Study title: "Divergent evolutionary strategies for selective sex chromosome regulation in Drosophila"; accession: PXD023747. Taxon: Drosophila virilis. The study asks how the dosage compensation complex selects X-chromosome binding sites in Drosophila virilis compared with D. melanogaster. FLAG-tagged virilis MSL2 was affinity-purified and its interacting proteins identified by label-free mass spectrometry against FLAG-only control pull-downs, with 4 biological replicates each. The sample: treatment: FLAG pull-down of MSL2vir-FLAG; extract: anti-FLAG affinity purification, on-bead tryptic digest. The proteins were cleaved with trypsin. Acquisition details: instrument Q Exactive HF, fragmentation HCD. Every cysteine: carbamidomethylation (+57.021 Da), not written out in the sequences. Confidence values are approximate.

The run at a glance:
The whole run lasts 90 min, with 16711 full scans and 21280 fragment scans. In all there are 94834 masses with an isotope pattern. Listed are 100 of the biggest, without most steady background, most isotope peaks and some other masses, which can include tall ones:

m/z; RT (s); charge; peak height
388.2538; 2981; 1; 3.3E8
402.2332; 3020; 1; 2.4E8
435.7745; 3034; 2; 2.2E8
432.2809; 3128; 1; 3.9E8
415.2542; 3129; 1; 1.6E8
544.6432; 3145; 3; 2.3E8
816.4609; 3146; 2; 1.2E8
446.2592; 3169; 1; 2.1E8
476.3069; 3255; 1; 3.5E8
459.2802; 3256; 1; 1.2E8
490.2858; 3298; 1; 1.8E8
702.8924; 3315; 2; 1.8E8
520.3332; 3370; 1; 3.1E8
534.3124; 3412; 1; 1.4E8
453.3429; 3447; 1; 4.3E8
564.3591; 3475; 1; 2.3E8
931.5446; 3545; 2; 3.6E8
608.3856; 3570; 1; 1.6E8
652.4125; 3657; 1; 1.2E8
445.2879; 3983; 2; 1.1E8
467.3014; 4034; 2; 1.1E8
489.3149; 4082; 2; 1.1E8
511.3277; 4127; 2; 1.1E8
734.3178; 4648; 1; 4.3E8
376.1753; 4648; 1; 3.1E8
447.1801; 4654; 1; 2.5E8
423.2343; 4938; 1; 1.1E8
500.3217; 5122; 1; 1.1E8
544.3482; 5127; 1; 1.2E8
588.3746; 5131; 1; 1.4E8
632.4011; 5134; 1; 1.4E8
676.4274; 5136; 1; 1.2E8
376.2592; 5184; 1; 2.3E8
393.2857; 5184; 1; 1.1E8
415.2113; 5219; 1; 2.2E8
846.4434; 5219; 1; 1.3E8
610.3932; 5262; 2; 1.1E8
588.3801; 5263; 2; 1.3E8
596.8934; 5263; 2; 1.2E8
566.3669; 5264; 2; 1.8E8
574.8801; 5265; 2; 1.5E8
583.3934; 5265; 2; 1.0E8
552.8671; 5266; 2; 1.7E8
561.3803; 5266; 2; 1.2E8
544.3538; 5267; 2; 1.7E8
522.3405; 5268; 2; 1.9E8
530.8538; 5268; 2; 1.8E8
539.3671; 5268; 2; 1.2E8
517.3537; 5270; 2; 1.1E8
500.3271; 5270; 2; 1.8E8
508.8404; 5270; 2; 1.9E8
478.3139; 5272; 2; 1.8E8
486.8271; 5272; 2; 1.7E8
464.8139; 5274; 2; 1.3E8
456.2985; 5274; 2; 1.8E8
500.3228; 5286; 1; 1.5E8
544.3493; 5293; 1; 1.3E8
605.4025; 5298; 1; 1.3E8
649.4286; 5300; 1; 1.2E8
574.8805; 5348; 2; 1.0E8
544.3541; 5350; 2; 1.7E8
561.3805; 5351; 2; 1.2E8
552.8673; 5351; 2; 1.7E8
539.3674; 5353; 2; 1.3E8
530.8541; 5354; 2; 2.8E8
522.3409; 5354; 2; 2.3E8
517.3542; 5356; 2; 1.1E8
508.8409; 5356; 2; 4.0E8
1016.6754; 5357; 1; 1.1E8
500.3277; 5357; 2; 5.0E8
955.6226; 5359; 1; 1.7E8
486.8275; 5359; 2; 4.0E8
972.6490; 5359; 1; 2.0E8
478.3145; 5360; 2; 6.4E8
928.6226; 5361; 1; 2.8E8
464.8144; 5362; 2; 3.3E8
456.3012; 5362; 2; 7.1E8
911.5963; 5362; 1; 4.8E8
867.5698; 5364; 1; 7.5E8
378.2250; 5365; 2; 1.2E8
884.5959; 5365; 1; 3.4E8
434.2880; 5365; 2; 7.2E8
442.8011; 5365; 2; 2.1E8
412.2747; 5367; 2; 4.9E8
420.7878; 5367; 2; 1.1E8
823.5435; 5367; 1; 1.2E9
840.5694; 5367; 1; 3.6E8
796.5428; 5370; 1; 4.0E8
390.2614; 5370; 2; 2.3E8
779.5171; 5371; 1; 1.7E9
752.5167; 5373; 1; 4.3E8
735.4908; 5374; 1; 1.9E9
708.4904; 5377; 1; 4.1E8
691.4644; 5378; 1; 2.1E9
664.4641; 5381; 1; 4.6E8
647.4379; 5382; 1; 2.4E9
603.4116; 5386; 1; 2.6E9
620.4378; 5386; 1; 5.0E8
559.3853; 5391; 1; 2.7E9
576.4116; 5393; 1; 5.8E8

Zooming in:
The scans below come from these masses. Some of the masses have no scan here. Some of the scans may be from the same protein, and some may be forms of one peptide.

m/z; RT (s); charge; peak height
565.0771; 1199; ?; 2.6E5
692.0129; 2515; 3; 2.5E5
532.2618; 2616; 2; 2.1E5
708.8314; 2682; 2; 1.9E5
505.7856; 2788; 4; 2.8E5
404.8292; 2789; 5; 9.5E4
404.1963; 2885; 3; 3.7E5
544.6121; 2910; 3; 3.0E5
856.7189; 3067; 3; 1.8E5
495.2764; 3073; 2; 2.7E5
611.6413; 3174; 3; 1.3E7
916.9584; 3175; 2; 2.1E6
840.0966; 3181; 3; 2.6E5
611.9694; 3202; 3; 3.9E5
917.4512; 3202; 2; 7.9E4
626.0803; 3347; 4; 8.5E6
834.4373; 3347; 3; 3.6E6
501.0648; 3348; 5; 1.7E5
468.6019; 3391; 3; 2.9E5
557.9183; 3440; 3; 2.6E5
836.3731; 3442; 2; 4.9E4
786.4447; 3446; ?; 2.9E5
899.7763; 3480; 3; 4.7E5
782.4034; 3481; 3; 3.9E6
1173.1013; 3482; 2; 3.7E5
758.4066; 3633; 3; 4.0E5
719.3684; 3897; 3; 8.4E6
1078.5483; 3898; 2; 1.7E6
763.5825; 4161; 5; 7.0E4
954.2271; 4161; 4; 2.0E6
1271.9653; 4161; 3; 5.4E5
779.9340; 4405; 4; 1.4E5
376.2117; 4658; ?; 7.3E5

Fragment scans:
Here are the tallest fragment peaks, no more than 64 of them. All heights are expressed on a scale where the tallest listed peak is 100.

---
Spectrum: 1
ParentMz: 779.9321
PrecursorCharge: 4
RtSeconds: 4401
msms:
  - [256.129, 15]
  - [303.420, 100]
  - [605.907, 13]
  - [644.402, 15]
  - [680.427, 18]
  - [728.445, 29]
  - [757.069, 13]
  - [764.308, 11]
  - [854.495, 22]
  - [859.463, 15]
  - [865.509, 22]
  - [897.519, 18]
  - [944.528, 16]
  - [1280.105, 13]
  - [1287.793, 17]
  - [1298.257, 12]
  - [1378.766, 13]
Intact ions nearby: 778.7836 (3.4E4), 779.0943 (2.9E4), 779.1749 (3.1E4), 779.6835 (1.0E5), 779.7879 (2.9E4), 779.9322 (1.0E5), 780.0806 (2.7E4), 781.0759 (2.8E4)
Sequence: ADPSALPTRQYLDQTVAPVLLHGLQALAR isolated at M+2
Confidence: uncertain
Protein: Protein dpy-30 homolog (Dvir\GJ20701, B4LS85), if the peptide is right
Annotated peaks:
m/z 256.129: a3
m/z 644.402: y12 2+
m/z 728.445: y7
m/z 865.509: y8
m/z 944.528: y26 3+
m/z 1287.793: y12
m/z 1378.766: b26 2+

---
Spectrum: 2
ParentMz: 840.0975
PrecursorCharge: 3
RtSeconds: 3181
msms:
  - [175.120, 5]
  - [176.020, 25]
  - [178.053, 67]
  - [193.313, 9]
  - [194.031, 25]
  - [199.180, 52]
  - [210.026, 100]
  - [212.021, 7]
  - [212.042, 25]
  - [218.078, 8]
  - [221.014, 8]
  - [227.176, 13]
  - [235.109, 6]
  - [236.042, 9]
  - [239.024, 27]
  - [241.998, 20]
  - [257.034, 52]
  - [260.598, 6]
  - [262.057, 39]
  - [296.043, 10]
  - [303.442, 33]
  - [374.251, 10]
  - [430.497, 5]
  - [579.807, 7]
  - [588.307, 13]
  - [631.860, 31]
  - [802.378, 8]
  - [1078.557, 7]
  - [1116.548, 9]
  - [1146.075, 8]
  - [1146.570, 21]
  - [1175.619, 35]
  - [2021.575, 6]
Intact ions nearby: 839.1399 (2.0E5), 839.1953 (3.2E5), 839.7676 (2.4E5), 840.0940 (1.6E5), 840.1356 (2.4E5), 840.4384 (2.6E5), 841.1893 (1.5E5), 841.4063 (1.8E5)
Sequence: LIGDAAKNQVAM(+15.99)N(+0.98)PNNTIFDAKR
Confidence: outside chance
Alternatives: LIGDAAKN(+0.98)QVAM(+15.99)NPNNTIFDAKR, outside chance; LIGDAAKNQ(+0.98)VAM(+15.99)NPNNTIFDAKR, outside chance
Protein: Heat shock 70 kDa protein cognate 1 (Dvir\GJ11309, B4LC39), if the peptide is right
Annotated peaks, taking the likeliest candidate:
m/z 175.120: y1
m/z 199.180: a2
m/z 227.176: b2
m/z 374.251: y3
m/z 579.807: y10-NH3 2+
m/z 588.307: y10 2+
m/z 1078.557: y9
m/z 1146.570: y21 2+
m/z 1175.619: y10

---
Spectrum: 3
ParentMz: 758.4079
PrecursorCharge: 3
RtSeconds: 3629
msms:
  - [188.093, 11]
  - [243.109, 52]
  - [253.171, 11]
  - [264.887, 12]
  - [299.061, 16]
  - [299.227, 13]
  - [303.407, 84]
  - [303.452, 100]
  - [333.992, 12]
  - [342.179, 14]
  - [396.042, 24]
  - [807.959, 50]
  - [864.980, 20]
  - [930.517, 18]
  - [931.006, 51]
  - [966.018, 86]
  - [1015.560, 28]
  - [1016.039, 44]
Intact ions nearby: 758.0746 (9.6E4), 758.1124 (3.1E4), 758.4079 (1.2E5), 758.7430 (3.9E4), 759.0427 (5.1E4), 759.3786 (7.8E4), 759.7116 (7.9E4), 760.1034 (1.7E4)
Sequence: NQVAMNPNNTIFDAKRLIGR isolated at M+1
Confidence: probable
Protein: Heat shock 70 kDa protein cognate 1 (Dvir\GJ11309, B4LC39)
Annotated peaks:
m/z 243.109: b2
m/z 342.179: b3
m/z 807.959: y14 2+
m/z 864.980: y15 2+
m/z 966.018: y17 2+
m/z 1015.560: y18 2+

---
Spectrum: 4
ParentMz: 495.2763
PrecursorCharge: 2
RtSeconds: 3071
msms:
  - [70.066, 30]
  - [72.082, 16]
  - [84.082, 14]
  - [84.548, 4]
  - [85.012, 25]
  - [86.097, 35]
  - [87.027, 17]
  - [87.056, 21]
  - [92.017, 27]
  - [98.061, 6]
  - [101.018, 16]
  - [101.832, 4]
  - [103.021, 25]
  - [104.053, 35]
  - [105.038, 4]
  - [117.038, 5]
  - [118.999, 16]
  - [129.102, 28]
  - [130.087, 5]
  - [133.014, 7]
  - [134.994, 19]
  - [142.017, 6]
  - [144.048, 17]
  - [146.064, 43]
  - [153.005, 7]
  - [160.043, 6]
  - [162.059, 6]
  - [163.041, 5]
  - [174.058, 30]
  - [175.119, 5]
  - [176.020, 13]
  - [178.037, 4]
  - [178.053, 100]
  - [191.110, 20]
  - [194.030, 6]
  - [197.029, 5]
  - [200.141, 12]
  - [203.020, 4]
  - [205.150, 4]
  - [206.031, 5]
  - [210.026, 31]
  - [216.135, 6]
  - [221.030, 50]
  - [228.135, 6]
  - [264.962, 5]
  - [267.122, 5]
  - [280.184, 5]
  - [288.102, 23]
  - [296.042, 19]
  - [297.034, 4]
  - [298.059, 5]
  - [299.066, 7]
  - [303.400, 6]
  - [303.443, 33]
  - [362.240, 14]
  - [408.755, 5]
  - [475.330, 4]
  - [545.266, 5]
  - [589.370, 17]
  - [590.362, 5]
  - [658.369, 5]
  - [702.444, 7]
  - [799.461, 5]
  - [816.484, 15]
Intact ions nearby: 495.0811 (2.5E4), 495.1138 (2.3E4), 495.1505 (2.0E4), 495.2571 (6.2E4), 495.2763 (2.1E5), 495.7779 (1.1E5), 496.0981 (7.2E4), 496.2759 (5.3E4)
Sequence: (+42.01)-MNLNISKK
Confidence: secure
Protein: 40S ribosomal protein S3 (Dvir\RpS3, B4M0Q7)
Annotated peaks:
m/z 84.082: imm K-NH3
m/z 86.097: imm L/I
m/z 87.056: imm N
m/z 104.053: imm M
m/z 129.102: y1-H2O
m/z 130.087: y1-NH3
m/z 146.064: a1
m/z 174.058: b1
m/z 288.102: b2
m/z 362.240: y3
m/z 408.755: y7 2+
m/z 475.330: y4
m/z 589.370: y5
m/z 702.444: y6
m/z 799.461: y7-NH3
m/z 816.484: y7

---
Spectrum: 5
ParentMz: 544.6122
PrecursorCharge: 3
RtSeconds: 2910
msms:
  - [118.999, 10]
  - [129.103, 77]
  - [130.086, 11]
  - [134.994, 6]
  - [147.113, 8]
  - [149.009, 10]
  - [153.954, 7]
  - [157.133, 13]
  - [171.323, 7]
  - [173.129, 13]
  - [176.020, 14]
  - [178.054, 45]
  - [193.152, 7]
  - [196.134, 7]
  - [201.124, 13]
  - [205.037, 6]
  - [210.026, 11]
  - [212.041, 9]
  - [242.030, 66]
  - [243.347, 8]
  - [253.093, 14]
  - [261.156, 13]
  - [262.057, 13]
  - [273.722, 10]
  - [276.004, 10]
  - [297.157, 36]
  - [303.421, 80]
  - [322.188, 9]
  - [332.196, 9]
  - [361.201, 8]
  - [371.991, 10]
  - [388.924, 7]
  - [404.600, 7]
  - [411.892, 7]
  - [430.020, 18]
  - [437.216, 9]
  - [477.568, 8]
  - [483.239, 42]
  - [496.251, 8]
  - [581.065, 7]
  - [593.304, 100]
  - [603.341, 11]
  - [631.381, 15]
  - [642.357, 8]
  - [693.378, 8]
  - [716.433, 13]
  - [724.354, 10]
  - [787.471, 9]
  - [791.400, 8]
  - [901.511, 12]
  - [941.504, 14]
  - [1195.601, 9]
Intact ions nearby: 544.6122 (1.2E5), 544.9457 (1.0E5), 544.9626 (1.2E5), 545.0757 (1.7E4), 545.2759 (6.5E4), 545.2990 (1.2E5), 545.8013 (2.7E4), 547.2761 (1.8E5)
Sequence: ALHDFKEQSMLANK
Confidence: probable
Protein: Methenyltetrahydrofolate synthase domain-containing protein (Dvir\GJ10429, B4M698)
Annotated peaks:
m/z 129.103: y1-H2O
m/z 130.086: y1-NH3
m/z 147.113: y1
m/z 157.133: a2
m/z 261.156: y2
m/z 322.188: b3
m/z 332.196: y3
m/z 437.216: b4
m/z 483.239: y12 3+
m/z 724.354: y12 2+
m/z 791.400: y7
m/z 1195.601: y10

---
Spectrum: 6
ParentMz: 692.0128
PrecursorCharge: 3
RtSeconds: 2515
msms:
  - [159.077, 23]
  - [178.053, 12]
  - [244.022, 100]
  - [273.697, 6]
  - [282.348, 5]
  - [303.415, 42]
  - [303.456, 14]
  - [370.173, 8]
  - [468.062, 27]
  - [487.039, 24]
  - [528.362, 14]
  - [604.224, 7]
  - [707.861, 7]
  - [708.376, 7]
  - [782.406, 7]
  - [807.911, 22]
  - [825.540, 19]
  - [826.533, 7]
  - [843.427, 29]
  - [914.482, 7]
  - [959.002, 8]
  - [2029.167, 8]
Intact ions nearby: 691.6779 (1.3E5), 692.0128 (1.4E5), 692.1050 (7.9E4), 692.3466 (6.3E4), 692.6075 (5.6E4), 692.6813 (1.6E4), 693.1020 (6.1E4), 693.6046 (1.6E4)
Sequence: SASAAAAESNSDDAPTVPKKR isolated at M+1
Confidence: probable
Protein: Chromosomal protein D1 (Dvir\GJ10103, B4M554)
Annotated peaks:
m/z 159.077: b2
m/z 370.173: b5-H2O
m/z 528.362: y4
m/z 707.861: y13 2+
m/z 807.911: y15 2+
m/z 825.540: y7
m/z 843.427: y16 2+

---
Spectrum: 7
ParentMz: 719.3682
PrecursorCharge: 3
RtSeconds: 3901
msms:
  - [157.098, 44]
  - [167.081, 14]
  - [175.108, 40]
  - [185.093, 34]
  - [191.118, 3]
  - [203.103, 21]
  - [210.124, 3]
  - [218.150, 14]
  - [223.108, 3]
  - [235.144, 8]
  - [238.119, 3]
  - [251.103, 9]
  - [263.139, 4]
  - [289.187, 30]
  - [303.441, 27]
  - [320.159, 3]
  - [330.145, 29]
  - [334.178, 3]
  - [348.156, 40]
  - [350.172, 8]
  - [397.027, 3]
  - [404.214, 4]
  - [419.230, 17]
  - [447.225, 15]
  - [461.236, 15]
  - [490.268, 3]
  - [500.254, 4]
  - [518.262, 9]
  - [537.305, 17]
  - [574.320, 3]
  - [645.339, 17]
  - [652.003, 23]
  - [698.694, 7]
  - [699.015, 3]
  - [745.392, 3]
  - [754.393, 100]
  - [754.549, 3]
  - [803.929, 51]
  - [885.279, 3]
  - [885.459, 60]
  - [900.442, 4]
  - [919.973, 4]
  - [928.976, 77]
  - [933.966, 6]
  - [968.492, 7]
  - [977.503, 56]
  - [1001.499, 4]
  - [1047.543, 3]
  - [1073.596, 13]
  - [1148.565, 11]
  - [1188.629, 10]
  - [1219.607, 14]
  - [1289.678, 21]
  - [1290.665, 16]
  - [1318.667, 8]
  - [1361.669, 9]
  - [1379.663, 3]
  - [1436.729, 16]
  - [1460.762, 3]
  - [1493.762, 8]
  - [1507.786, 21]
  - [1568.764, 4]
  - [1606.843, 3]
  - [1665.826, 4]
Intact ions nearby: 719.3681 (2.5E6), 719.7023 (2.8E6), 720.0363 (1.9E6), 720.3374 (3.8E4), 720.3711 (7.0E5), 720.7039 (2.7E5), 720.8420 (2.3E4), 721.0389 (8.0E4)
Sequence: TTPSYVAFTESERLIGDAAK
Confidence: secure
Protein: Heat shock 70 kDa protein cognate 1 (Dvir\GJ11309, B4LC39)
Annotated peaks:
m/z 175.108: a2
m/z 185.093: b2-H2O
m/z 203.103: b2
m/z 218.150: y2
m/z 223.108: internal SY-CO
m/z 235.144: internal YV-CO
m/z 251.103: internal SY
m/z 263.139: internal YV
m/z 289.187: y3
m/z 320.159: internal AFT
m/z 330.145: internal PSY-H2O
m/z 334.178: internal YVA
m/z 348.156: internal PSY
m/z 350.172: internal SYV
m/z 404.214: y4
m/z 419.230: internal VAFT
m/z 447.225: internal PSYV
m/z 461.236: y5
m/z 518.262: internal PSYVA
m/z 574.320: y6
m/z 645.339: y12 2+
m/z 652.003: y18 3+
m/z 745.392: y14-H2O 2+
m/z 754.393: y14 2+
m/z 803.929: y15 2+
m/z 885.459: y16 2+
m/z 919.973: y17-H2O 2+
m/z 928.976: y17 2+
m/z 968.492: y18-H2O 2+
m/z 977.503: y18 2+
m/z 1188.629: y11
m/z 1289.678: y12
m/z 1436.729: y13
m/z 1507.786: y14
m/z 1606.843: y15

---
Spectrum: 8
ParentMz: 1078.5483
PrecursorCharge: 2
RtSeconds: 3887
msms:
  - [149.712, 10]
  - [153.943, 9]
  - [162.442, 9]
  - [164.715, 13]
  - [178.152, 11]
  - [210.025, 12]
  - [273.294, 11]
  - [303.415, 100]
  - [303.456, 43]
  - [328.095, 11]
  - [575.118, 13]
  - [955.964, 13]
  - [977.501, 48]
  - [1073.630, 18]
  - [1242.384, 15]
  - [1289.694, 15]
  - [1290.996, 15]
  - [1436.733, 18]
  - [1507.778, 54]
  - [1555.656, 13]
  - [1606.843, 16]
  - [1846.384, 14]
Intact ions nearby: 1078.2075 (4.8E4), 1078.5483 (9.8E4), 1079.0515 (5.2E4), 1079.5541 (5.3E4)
Same neutral mass as scan 7, at another charge and at about the same time. Shared peaks include scan 7's y13, y14, y15 and y18 2+.
Sequence: TTPSYVAFTESERLIGDAAK
Confidence: probable
Protein: Heat shock 70 kDa protein cognate 1 (Dvir\GJ11309, B4LC39)
Annotated peaks:
m/z 977.501: y18 2+
m/z 1436.733: y13
m/z 1507.778: y14
m/z 1606.843: y15

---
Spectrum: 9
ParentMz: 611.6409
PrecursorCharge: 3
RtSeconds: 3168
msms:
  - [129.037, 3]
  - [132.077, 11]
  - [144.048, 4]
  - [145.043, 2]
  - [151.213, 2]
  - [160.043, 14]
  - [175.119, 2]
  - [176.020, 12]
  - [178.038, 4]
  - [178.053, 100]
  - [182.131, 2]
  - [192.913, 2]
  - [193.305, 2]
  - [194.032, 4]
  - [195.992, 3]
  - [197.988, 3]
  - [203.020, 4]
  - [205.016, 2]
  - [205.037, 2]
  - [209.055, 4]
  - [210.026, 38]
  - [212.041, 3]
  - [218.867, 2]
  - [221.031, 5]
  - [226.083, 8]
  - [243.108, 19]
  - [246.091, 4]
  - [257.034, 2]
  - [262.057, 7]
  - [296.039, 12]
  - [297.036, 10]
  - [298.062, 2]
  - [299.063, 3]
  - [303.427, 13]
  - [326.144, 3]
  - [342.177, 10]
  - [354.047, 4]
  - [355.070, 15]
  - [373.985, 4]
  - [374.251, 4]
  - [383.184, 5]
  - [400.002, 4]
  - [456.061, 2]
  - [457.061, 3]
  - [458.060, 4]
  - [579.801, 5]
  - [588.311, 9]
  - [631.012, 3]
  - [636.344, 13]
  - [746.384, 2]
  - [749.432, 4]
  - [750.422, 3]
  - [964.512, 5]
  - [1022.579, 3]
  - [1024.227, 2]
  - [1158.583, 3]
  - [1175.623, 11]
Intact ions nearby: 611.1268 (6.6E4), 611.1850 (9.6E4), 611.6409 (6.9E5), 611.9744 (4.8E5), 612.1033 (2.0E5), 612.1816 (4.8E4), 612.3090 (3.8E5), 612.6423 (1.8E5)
Sequence: NQVAMNPNNTIFDAKR
Confidence: secure
Protein: Heat shock 70 kDa protein cognate 1 (Dvir\GJ11309, B4LC39)
Annotated peaks:
m/z 175.119: y1
m/z 226.083: b2-NH3
m/z 243.108: b2
m/z 326.144: internal NPN
m/z 342.177: b3
m/z 374.251: y3
m/z 579.801: y10-NH3 2+
m/z 588.311: y10 2+
m/z 636.344: y5
m/z 749.432: y6
m/z 964.512: y8
m/z 1158.583: y10-NH3
m/z 1175.623: y10

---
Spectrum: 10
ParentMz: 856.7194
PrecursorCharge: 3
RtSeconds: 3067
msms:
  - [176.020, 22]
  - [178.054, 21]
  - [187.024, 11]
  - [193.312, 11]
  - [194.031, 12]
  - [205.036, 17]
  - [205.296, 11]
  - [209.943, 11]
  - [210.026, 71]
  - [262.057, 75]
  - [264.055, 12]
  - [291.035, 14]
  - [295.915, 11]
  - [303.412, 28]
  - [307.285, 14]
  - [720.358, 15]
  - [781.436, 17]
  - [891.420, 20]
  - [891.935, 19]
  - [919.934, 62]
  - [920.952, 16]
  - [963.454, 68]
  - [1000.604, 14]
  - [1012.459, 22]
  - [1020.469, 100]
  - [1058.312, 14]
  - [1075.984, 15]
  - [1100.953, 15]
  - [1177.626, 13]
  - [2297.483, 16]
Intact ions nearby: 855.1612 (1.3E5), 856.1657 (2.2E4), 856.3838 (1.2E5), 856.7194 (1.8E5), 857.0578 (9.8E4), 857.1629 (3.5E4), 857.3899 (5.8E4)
Sequence: GGGGGGGQNSGGGNNSQRGDDFFIAQR isolated at M+1
Confidence: uncertain
Protein: Protein no-on-transient A (Dvir\nonA, B4M1S7), if the peptide is right
Annotated peaks:
m/z 720.358: y12 2+
m/z 781.436: y6
m/z 891.420: y16 2+
m/z 919.934: y17 2+
m/z 963.454: y18 2+
m/z 1020.469: y19 2+
m/z 1075.984: y20-NH3 2+

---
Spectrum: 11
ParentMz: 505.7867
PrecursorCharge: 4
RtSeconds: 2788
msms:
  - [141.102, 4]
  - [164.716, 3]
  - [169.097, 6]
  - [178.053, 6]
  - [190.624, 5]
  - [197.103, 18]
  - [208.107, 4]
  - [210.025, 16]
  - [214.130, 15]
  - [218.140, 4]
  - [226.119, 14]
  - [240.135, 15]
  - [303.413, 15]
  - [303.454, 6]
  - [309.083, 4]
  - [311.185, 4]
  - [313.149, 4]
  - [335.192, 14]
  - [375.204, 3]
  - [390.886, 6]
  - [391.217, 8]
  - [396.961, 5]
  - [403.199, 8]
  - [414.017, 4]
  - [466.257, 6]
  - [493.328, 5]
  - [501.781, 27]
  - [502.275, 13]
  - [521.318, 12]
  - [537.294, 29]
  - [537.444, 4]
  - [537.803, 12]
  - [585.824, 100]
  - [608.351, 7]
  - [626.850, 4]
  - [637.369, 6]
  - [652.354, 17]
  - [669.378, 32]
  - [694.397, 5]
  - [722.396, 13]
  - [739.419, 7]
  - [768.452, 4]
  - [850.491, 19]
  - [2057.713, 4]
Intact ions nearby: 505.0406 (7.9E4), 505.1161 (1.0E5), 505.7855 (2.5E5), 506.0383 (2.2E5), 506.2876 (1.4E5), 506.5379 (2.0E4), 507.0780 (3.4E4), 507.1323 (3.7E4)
Sequence: GRPPLSNKPAAYVPSGRPR
Confidence: secure
Protein: Chromosomal protein D1 (Dvir\GJ10103, B4M554)
Annotated peaks:
m/z 141.102: internal PA-CO
m/z 169.097: internal PA
m/z 197.103: b2-NH3
m/z 214.130: b2
m/z 240.135: internal PAA
m/z 311.185: b3
m/z 335.192: y6 2+
m/z 390.886: y11 3+
m/z 391.217: y11 3+ isotope
m/z 403.199: internal PAAY
m/z 466.257: y8 2+
m/z 493.328: a5
m/z 501.781: y9 2+
m/z 521.318: b5
m/z 537.294: y10 2+
m/z 585.824: y11 2+
m/z 608.351: b6
m/z 626.850: b12 2+
m/z 637.369: internal PPLSNK
m/z 652.354: y6-NH3
m/z 669.378: y6
m/z 694.397: a7
m/z 722.396: b7
m/z 768.452: y7
m/z 850.491: b8

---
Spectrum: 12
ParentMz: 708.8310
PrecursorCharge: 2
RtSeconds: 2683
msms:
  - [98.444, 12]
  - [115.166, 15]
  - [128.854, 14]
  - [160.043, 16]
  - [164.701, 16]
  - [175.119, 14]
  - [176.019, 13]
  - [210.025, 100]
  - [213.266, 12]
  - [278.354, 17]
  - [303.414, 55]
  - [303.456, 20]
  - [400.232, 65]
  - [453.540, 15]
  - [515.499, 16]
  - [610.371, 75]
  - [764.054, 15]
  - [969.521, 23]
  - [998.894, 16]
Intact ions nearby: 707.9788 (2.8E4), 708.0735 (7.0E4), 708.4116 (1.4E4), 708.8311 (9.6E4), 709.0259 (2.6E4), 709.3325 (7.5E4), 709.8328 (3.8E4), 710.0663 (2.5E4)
Sequence: MDNSGNSTPLPQR
Confidence: probable
Protein: Protein no-on-transient A (Dvir\nonA, B4M1S7)
Annotated peaks:
m/z 175.119: y1
m/z 400.232: y3
m/z 610.371: y5
m/z 969.521: y9

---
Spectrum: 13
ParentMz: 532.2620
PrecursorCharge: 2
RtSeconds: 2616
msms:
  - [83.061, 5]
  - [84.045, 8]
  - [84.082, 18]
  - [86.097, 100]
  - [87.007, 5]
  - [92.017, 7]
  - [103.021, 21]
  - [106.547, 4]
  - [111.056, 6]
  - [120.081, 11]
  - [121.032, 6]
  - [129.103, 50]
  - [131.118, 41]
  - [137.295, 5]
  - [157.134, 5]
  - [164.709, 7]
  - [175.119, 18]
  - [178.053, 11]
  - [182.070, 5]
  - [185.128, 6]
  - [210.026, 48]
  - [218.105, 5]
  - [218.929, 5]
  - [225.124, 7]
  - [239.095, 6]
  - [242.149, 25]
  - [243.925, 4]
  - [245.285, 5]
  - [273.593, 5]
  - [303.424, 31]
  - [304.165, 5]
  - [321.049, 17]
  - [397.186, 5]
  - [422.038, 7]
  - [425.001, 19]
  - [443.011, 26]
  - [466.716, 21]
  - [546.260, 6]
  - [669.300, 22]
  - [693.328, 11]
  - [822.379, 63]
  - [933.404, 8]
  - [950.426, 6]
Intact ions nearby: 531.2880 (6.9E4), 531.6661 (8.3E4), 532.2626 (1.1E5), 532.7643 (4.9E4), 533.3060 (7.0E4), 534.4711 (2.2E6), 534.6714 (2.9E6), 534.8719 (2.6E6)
Sequence: LQEFNQER
Confidence: secure
Protein: Protein no-on-transient A (Dvir\nonA, B4M1S7)
Annotated peaks:
m/z 84.045: imm E-H2O
m/z 86.097: imm L/I
m/z 120.081: imm F
m/z 175.119: y1
m/z 225.124: b2-NH3
m/z 242.149: b2
m/z 304.165: y2
m/z 466.716: y7-H2O 2+
m/z 546.260: y4
m/z 693.328: y5
m/z 822.379: y6
m/z 933.404: y7-NH3
m/z 950.426: y7

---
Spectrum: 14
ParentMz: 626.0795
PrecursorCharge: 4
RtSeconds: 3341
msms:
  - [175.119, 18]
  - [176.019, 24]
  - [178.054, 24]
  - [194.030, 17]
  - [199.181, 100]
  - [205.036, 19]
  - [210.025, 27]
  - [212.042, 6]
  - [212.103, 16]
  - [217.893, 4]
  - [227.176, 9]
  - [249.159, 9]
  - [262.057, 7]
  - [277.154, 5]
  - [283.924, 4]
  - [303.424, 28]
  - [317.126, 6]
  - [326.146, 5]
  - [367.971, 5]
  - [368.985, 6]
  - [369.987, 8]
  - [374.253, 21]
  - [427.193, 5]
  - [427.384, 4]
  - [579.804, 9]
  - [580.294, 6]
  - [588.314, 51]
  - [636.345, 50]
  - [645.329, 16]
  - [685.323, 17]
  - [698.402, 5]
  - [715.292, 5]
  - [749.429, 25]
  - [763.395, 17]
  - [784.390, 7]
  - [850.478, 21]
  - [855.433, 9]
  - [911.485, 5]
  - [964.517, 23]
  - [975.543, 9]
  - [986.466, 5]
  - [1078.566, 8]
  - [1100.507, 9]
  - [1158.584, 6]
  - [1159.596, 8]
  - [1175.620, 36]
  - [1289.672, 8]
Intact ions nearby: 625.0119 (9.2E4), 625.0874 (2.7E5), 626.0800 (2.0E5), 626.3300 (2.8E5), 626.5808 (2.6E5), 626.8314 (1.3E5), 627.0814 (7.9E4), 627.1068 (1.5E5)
Compared with scan 9, the neutral mass is about 668.39 Da heavier. The peaks in common include that scan's y1, y3, y5, y6, y8, y10 and y10 2+. Shifted by that mass: scan 9's b2 to 911.485 (b9 here).
Sequence: LIGDAAKNQVAMNPNNTIFDAKR
Confidence: secure
Protein: Heat shock 70 kDa protein cognate 1 (Dvir\GJ11309, B4LC39)
Annotated peaks:
m/z 175.119: y1
m/z 199.181: a2
m/z 212.103: internal NP
m/z 227.176: b2
m/z 317.126: internal AMN
m/z 326.146: internal NPN
m/z 374.253: y3
m/z 427.193: internal PNNT
m/z 579.804: y10-NH3 2+
m/z 588.314: y10 2+
m/z 636.345: y5
m/z 645.329: y11 2+
m/z 749.429: y6
m/z 850.478: y7
m/z 911.485: b9
m/z 964.517: y8
m/z 1078.566: y9
m/z 1158.584: y10-NH3
m/z 1175.620: y10
m/z 1289.672: y11

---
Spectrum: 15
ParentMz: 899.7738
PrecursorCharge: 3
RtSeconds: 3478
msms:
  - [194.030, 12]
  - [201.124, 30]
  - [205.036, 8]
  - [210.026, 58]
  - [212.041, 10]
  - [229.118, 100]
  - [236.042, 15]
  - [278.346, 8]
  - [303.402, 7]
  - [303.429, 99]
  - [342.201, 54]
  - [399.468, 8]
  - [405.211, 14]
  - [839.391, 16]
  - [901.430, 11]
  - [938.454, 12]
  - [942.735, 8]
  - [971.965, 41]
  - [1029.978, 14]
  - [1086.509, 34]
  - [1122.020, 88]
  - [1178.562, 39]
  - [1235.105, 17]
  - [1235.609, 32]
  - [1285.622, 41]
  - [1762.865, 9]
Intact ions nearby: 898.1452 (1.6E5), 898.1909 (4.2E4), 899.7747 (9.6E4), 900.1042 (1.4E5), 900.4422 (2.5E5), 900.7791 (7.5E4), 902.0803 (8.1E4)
Sequence: VEIIANDQGNRTTPSYVAFTESER
Confidence: probable
Protein: Heat shock 70 kDa protein cognate 1 (Dvir\GJ11309, B4LC39)
Annotated peaks:
m/z 201.124: a2
m/z 229.118: b2
m/z 342.201: b3
m/z 839.391: y7
m/z 938.454: y8
m/z 971.965: y17 2+
m/z 1086.509: y19 2+
m/z 1122.020: y20 2+
m/z 1178.562: y21 2+
m/z 1235.105: y22 2+
m/z 1235.609: y22 2+ isotope

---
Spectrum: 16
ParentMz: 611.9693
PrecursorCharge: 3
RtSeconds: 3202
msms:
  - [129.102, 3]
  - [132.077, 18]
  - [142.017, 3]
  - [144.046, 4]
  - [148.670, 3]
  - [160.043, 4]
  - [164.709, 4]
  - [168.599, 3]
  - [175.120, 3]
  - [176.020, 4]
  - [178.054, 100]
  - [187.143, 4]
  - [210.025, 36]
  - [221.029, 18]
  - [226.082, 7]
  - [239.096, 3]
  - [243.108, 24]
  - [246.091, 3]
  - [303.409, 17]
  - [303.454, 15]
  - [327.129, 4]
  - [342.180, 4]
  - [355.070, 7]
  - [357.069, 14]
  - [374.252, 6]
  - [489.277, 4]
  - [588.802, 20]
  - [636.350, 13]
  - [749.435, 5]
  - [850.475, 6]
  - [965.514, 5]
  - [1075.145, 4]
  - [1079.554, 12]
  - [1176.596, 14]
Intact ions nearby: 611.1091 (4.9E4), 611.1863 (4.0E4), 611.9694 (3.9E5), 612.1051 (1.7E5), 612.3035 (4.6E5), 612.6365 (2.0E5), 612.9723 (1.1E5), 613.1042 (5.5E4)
Compared with scan 9, the neutral mass is about 0.99 Da heavier. Shared peaks include scan 9's b2, b3, y1, y3, y5 and y6. Moved by the same mass, divided by the ion's charge: scan 9's y8 to 965.514, y10 to 1176.596, y10 2+ to 588.802.
Sequence: NQVAMNPNN(+0.98)TIFDAKR
Confidence: probable
Alternatives: NQVAMNPN(+0.98)NTIFDAKR, outside chance
Positional isomers that this scan does not fully resolve.
Protein: Heat shock 70 kDa protein cognate 1 (Dvir\GJ11309, B4LC39)
Annotated peaks, taking the likeliest candidate:
m/z 175.120: y1
m/z 226.082: b2-NH3
m/z 243.108: b2
m/z 327.129: internal PNN(+0.98)
m/z 342.180: b3
m/z 374.252: y3
m/z 489.277: y4
m/z 588.802: y10 2+
m/z 636.350: y5
m/z 749.435: y6
m/z 850.475: y7
m/z 965.514: y8
m/z 1079.554: y9
m/z 1176.596: y10

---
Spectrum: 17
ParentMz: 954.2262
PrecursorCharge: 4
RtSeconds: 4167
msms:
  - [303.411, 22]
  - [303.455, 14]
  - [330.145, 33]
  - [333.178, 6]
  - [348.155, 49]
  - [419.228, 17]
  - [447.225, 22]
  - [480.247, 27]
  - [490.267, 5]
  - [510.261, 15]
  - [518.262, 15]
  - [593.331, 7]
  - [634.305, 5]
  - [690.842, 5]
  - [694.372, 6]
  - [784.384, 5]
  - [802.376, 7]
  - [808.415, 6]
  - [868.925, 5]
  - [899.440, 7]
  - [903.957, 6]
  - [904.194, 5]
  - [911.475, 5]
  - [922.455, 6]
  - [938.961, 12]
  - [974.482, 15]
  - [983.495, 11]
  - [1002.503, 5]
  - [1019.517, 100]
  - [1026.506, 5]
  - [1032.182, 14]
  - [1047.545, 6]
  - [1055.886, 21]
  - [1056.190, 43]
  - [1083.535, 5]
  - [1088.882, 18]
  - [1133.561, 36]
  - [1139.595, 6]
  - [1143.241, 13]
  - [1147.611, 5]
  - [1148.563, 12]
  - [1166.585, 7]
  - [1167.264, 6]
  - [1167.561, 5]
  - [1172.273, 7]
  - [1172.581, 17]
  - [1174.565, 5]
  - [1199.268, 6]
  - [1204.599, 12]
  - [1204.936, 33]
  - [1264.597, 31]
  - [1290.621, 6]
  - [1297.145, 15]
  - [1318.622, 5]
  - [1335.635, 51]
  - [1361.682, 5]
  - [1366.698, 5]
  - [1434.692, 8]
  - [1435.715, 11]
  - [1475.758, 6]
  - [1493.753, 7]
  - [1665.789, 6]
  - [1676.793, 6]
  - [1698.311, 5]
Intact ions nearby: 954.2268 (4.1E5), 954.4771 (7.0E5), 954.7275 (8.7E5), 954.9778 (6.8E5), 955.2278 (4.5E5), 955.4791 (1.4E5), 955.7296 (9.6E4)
Sequence: TTPSYVAFTESERLIGDAAKNQVAMNPNNTIFDAK
Confidence: probable
Protein: Heat shock 70 kDa protein cognate 1 (Dvir\GJ11309, B4LC39)
Annotated peaks:
m/z 330.145: internal PSY-H2O
m/z 333.178: y3
m/z 348.155: internal PSY
m/z 419.228: internal VAFT
m/z 447.225: internal PSYV
m/z 480.247: y4
m/z 510.261: y9 2+
m/z 518.262: internal PSYVA
m/z 593.331: y5
m/z 694.372: y6
m/z 808.415: y7
m/z 922.455: y8
m/z 1002.503: y9-NH3
m/z 1019.517: y9
m/z 1032.182: y28 3+
m/z 1088.882: y30 3+
m/z 1133.561: y10
m/z 1143.241: y31 3+
m/z 1204.599: y33 3+
m/z 1204.936: y33 3+ isotope
m/z 1264.597: y11
m/z 1318.622: y12-NH3
m/z 1335.635: y12
m/z 1434.692: y13
m/z 1676.793: y15

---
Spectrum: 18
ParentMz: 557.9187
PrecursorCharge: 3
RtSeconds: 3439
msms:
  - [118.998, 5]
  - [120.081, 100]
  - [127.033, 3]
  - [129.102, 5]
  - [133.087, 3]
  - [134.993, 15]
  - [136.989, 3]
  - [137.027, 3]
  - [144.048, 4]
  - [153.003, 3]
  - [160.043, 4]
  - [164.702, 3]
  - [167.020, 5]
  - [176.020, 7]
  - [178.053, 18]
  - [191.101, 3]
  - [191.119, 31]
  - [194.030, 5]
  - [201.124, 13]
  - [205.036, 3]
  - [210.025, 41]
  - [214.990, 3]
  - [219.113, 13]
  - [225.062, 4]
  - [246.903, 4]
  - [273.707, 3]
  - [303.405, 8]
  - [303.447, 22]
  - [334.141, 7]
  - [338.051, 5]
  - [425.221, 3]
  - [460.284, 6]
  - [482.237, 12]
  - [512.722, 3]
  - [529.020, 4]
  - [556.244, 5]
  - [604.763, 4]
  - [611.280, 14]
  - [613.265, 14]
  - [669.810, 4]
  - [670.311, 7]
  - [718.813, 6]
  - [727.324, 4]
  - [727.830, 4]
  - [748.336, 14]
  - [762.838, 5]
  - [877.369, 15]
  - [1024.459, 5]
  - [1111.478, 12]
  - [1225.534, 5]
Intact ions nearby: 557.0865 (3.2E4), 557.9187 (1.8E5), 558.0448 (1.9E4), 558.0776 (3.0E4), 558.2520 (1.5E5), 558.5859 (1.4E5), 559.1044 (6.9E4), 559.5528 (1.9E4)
Sequence: FADLNSFEHEYGSR
Confidence: secure
Protein: Protein no-on-transient A (Dvir\nonA, B4M1S7)
Annotated peaks:
m/z 120.081: imm F
m/z 191.119: a2
m/z 219.113: b2
m/z 334.141: b3
m/z 482.237: y4
m/z 512.722: y8 2+
m/z 556.244: y9 2+
m/z 604.763: y10-NH3 2+
m/z 611.280: y5
m/z 613.265: y10 2+
m/z 669.810: y11 2+
m/z 718.813: y12-NH3 2+
m/z 727.324: y12 2+
m/z 727.830: y12 2+ isotope
m/z 748.336: y6
m/z 762.838: y13 2+
m/z 877.369: y7
m/z 1024.459: y8
m/z 1111.478: y9
m/z 1225.534: y10

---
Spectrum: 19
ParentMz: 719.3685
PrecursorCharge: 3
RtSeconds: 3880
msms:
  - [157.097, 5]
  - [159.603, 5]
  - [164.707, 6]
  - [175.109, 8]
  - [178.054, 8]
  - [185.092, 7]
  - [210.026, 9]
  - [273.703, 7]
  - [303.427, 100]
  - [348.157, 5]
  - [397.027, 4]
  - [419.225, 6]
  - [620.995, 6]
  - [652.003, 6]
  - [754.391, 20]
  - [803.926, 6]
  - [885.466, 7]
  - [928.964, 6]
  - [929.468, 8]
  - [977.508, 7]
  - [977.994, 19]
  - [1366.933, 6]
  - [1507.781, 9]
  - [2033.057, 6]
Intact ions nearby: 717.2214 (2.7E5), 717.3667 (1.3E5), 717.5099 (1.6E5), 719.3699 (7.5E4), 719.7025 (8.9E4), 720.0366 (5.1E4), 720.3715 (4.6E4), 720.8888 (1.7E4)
The same precursor as scan 7 and at about the same time. Recurring here: that scan's y14, y14 2+, y15 2+, y16 2+, y17 2+, y18 2+ and y18 3+.
Sequence: TTPSYVAFTESERLIGDAAK
Confidence: probable
Protein: Heat shock 70 kDa protein cognate 1 (Dvir\GJ11309, B4LC39)
Annotated peaks:
m/z 175.109: a2
m/z 185.092: b2-H2O
m/z 348.157: internal PSY
m/z 652.003: y18 3+
m/z 754.391: y14 2+
m/z 803.926: y15 2+
m/z 885.466: y16 2+
m/z 928.964: y17 2+
m/z 929.468: y17 2+ isotope
m/z 977.508: y18 2+
m/z 1507.781: y14

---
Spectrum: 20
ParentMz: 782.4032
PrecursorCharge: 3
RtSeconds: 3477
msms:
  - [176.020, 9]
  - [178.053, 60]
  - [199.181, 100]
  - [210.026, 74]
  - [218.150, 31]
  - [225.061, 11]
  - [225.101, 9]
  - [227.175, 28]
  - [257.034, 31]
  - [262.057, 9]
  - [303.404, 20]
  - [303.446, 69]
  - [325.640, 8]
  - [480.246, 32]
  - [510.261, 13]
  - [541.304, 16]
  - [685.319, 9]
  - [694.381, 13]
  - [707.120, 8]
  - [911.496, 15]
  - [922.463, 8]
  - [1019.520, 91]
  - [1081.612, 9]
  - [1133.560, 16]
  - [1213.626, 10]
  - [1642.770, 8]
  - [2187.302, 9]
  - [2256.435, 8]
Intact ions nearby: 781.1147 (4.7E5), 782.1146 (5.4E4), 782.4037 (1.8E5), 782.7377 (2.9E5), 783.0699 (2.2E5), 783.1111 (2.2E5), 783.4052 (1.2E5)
Against scan 14, this peptide measures about 156.10 Da lighter. Shared peaks include that scan's b2 and b9. Moved by the same mass: scan 14's y3 to 218.150 (y2 here), y5 to 480.246 (y4 here), y7 to 694.381 (y6 here), y9 to 922.463 (y8 here), y10 to 1019.520 (y9 here).
Sequence: LIGDAAKNQVAMNPNNTIFDAK
Confidence: probable
Protein: Heat shock 70 kDa protein cognate 1 (Dvir\GJ11309, B4LC39)
Annotated peaks:
m/z 199.181: a2
m/z 218.150: y2
m/z 227.175: b2
m/z 480.246: y4
m/z 510.261: y9 2+
m/z 541.304: b6
m/z 694.381: y6
m/z 911.496: b9
m/z 922.463: y8
m/z 1019.520: y9
m/z 1081.612: b11
m/z 1133.560: y10

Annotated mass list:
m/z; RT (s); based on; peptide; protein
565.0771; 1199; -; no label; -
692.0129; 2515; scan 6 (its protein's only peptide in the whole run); SASAAAAESNSDDAPTVPKKR isolated at M+1; Chromosomal protein D1 (B4M554) (rests on one peptide)
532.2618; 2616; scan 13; LQEFNQER; Dvir\nonA
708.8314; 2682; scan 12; MDNSGNSTPLPQR; Dvir\nonA
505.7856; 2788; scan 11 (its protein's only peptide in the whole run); GRPPLSNKPAAYVPSGRPR; Chromosomal protein D1 (B4M554) (rests on one peptide)
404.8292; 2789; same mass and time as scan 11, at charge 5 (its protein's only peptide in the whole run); GRPPLSNKPAAYVPSGRPR; Chromosomal protein D1 (B4M554) (rests on one peptide)
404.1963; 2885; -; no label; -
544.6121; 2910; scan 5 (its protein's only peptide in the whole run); ALHDFKEQSMLANK; Methenyltetrahydrofolate synthase domain-containing protein (B4M698) (rests on one peptide)
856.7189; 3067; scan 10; GGGGGGGQNSGGGNNSQRGDDFFIAQR isolated at M+1 (uncertain); Dvir\nonA, if the peptide is right
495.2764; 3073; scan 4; (+42.01)-MNLNISKK; Dvir\RpS3
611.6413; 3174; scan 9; NQVAMNPNNTIFDAKR; Heat shock 70 kDa protein cognate 1 (B4LC39)
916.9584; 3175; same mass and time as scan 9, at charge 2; NQVAMNPNNTIFDAKR; Heat shock 70 kDa protein cognate 1 (B4LC39)
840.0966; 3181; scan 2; LIGDAAKNQVAM(+15.99)N(+0.98)PNNTIFDAKR (only a guess); Heat shock 70 kDa protein cognate 1 (B4LC39), if the peptide is right
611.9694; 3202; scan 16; NQVAMNPNN(+0.98)TIFDAKR (site uncertain); Heat shock 70 kDa protein cognate 1 (B4LC39)
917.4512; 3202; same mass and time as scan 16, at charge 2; NQVAMNPNN(+0.98)TIFDAKR (site uncertain); Heat shock 70 kDa protein cognate 1 (B4LC39)
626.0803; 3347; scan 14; LIGDAAKNQVAMNPNNTIFDAKR; Heat shock 70 kDa protein cognate 1 (B4LC39)
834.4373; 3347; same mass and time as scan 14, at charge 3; LIGDAAKNQVAMNPNNTIFDAKR; Heat shock 70 kDa protein cognate 1 (B4LC39)
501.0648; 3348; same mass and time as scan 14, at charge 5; LIGDAAKNQVAMNPNNTIFDAKR; Heat shock 70 kDa protein cognate 1 (B4LC39)
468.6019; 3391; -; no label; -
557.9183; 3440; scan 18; FADLNSFEHEYGSR; Dvir\nonA
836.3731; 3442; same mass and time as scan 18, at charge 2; FADLNSFEHEYGSR; Dvir\nonA
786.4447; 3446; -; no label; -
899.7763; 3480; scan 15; VEIIANDQGNRTTPSYVAFTESER; Heat shock 70 kDa protein cognate 1 (B4LC39)
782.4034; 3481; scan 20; LIGDAAKNQVAMNPNNTIFDAK; Heat shock 70 kDa protein cognate 1 (B4LC39)
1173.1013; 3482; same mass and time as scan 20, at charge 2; LIGDAAKNQVAMNPNNTIFDAK; Heat shock 70 kDa protein cognate 1 (B4LC39)
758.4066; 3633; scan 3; NQVAMNPNNTIFDAKRLIGR isolated at M+1; Heat shock 70 kDa protein cognate 1 (B4LC39)
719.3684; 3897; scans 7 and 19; TTPSYVAFTESERLIGDAAK; Heat shock 70 kDa protein cognate 1 (B4LC39)
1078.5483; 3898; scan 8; TTPSYVAFTESERLIGDAAK; Heat shock 70 kDa protein cognate 1 (B4LC39)
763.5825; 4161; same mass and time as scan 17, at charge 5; TTPSYVAFTESERLIGDAAKNQVAMNPNNTIFDAK; Heat shock 70 kDa protein cognate 1 (B4LC39)
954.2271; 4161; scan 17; TTPSYVAFTESERLIGDAAKNQVAMNPNNTIFDAK; Heat shock 70 kDa protein cognate 1 (B4LC39)
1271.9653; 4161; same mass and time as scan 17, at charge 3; TTPSYVAFTESERLIGDAAKNQVAMNPNNTIFDAK; Heat shock 70 kDa protein cognate 1 (B4LC39)
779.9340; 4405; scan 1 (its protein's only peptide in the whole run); ADPSALPTRQYLDQTVAPVLLHGLQALAR isolated at M+2 (uncertain); Protein dpy-30 homolog (B4LS85), if the peptide is right (rests on one peptide)
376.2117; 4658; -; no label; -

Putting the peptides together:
- Scans 3, 7, 8, 9, 14, 15, 16, 17, 19 and 20: 7 peptides of Heat shock 70 kDa protein cognate 1 (Dvir\GJ11309, B4LC39). These scans cover residues 26-76 of its 639 residues. Scan 2 may belong here too.
- Scans 6 and 11: 2 peptides of Chromosomal protein D1 (Dvir\GJ10103, B4M554). These scans cover residues 198-237 of its 441 residues.
- Scans 12, 13 and 18: 3 peptides of Protein no-on-transient A (Dvir\nonA, B4M1S7). These scans cover residues 7-19, 458-465 and 471-484 of its 699 residues. Scan 10 may belong here too.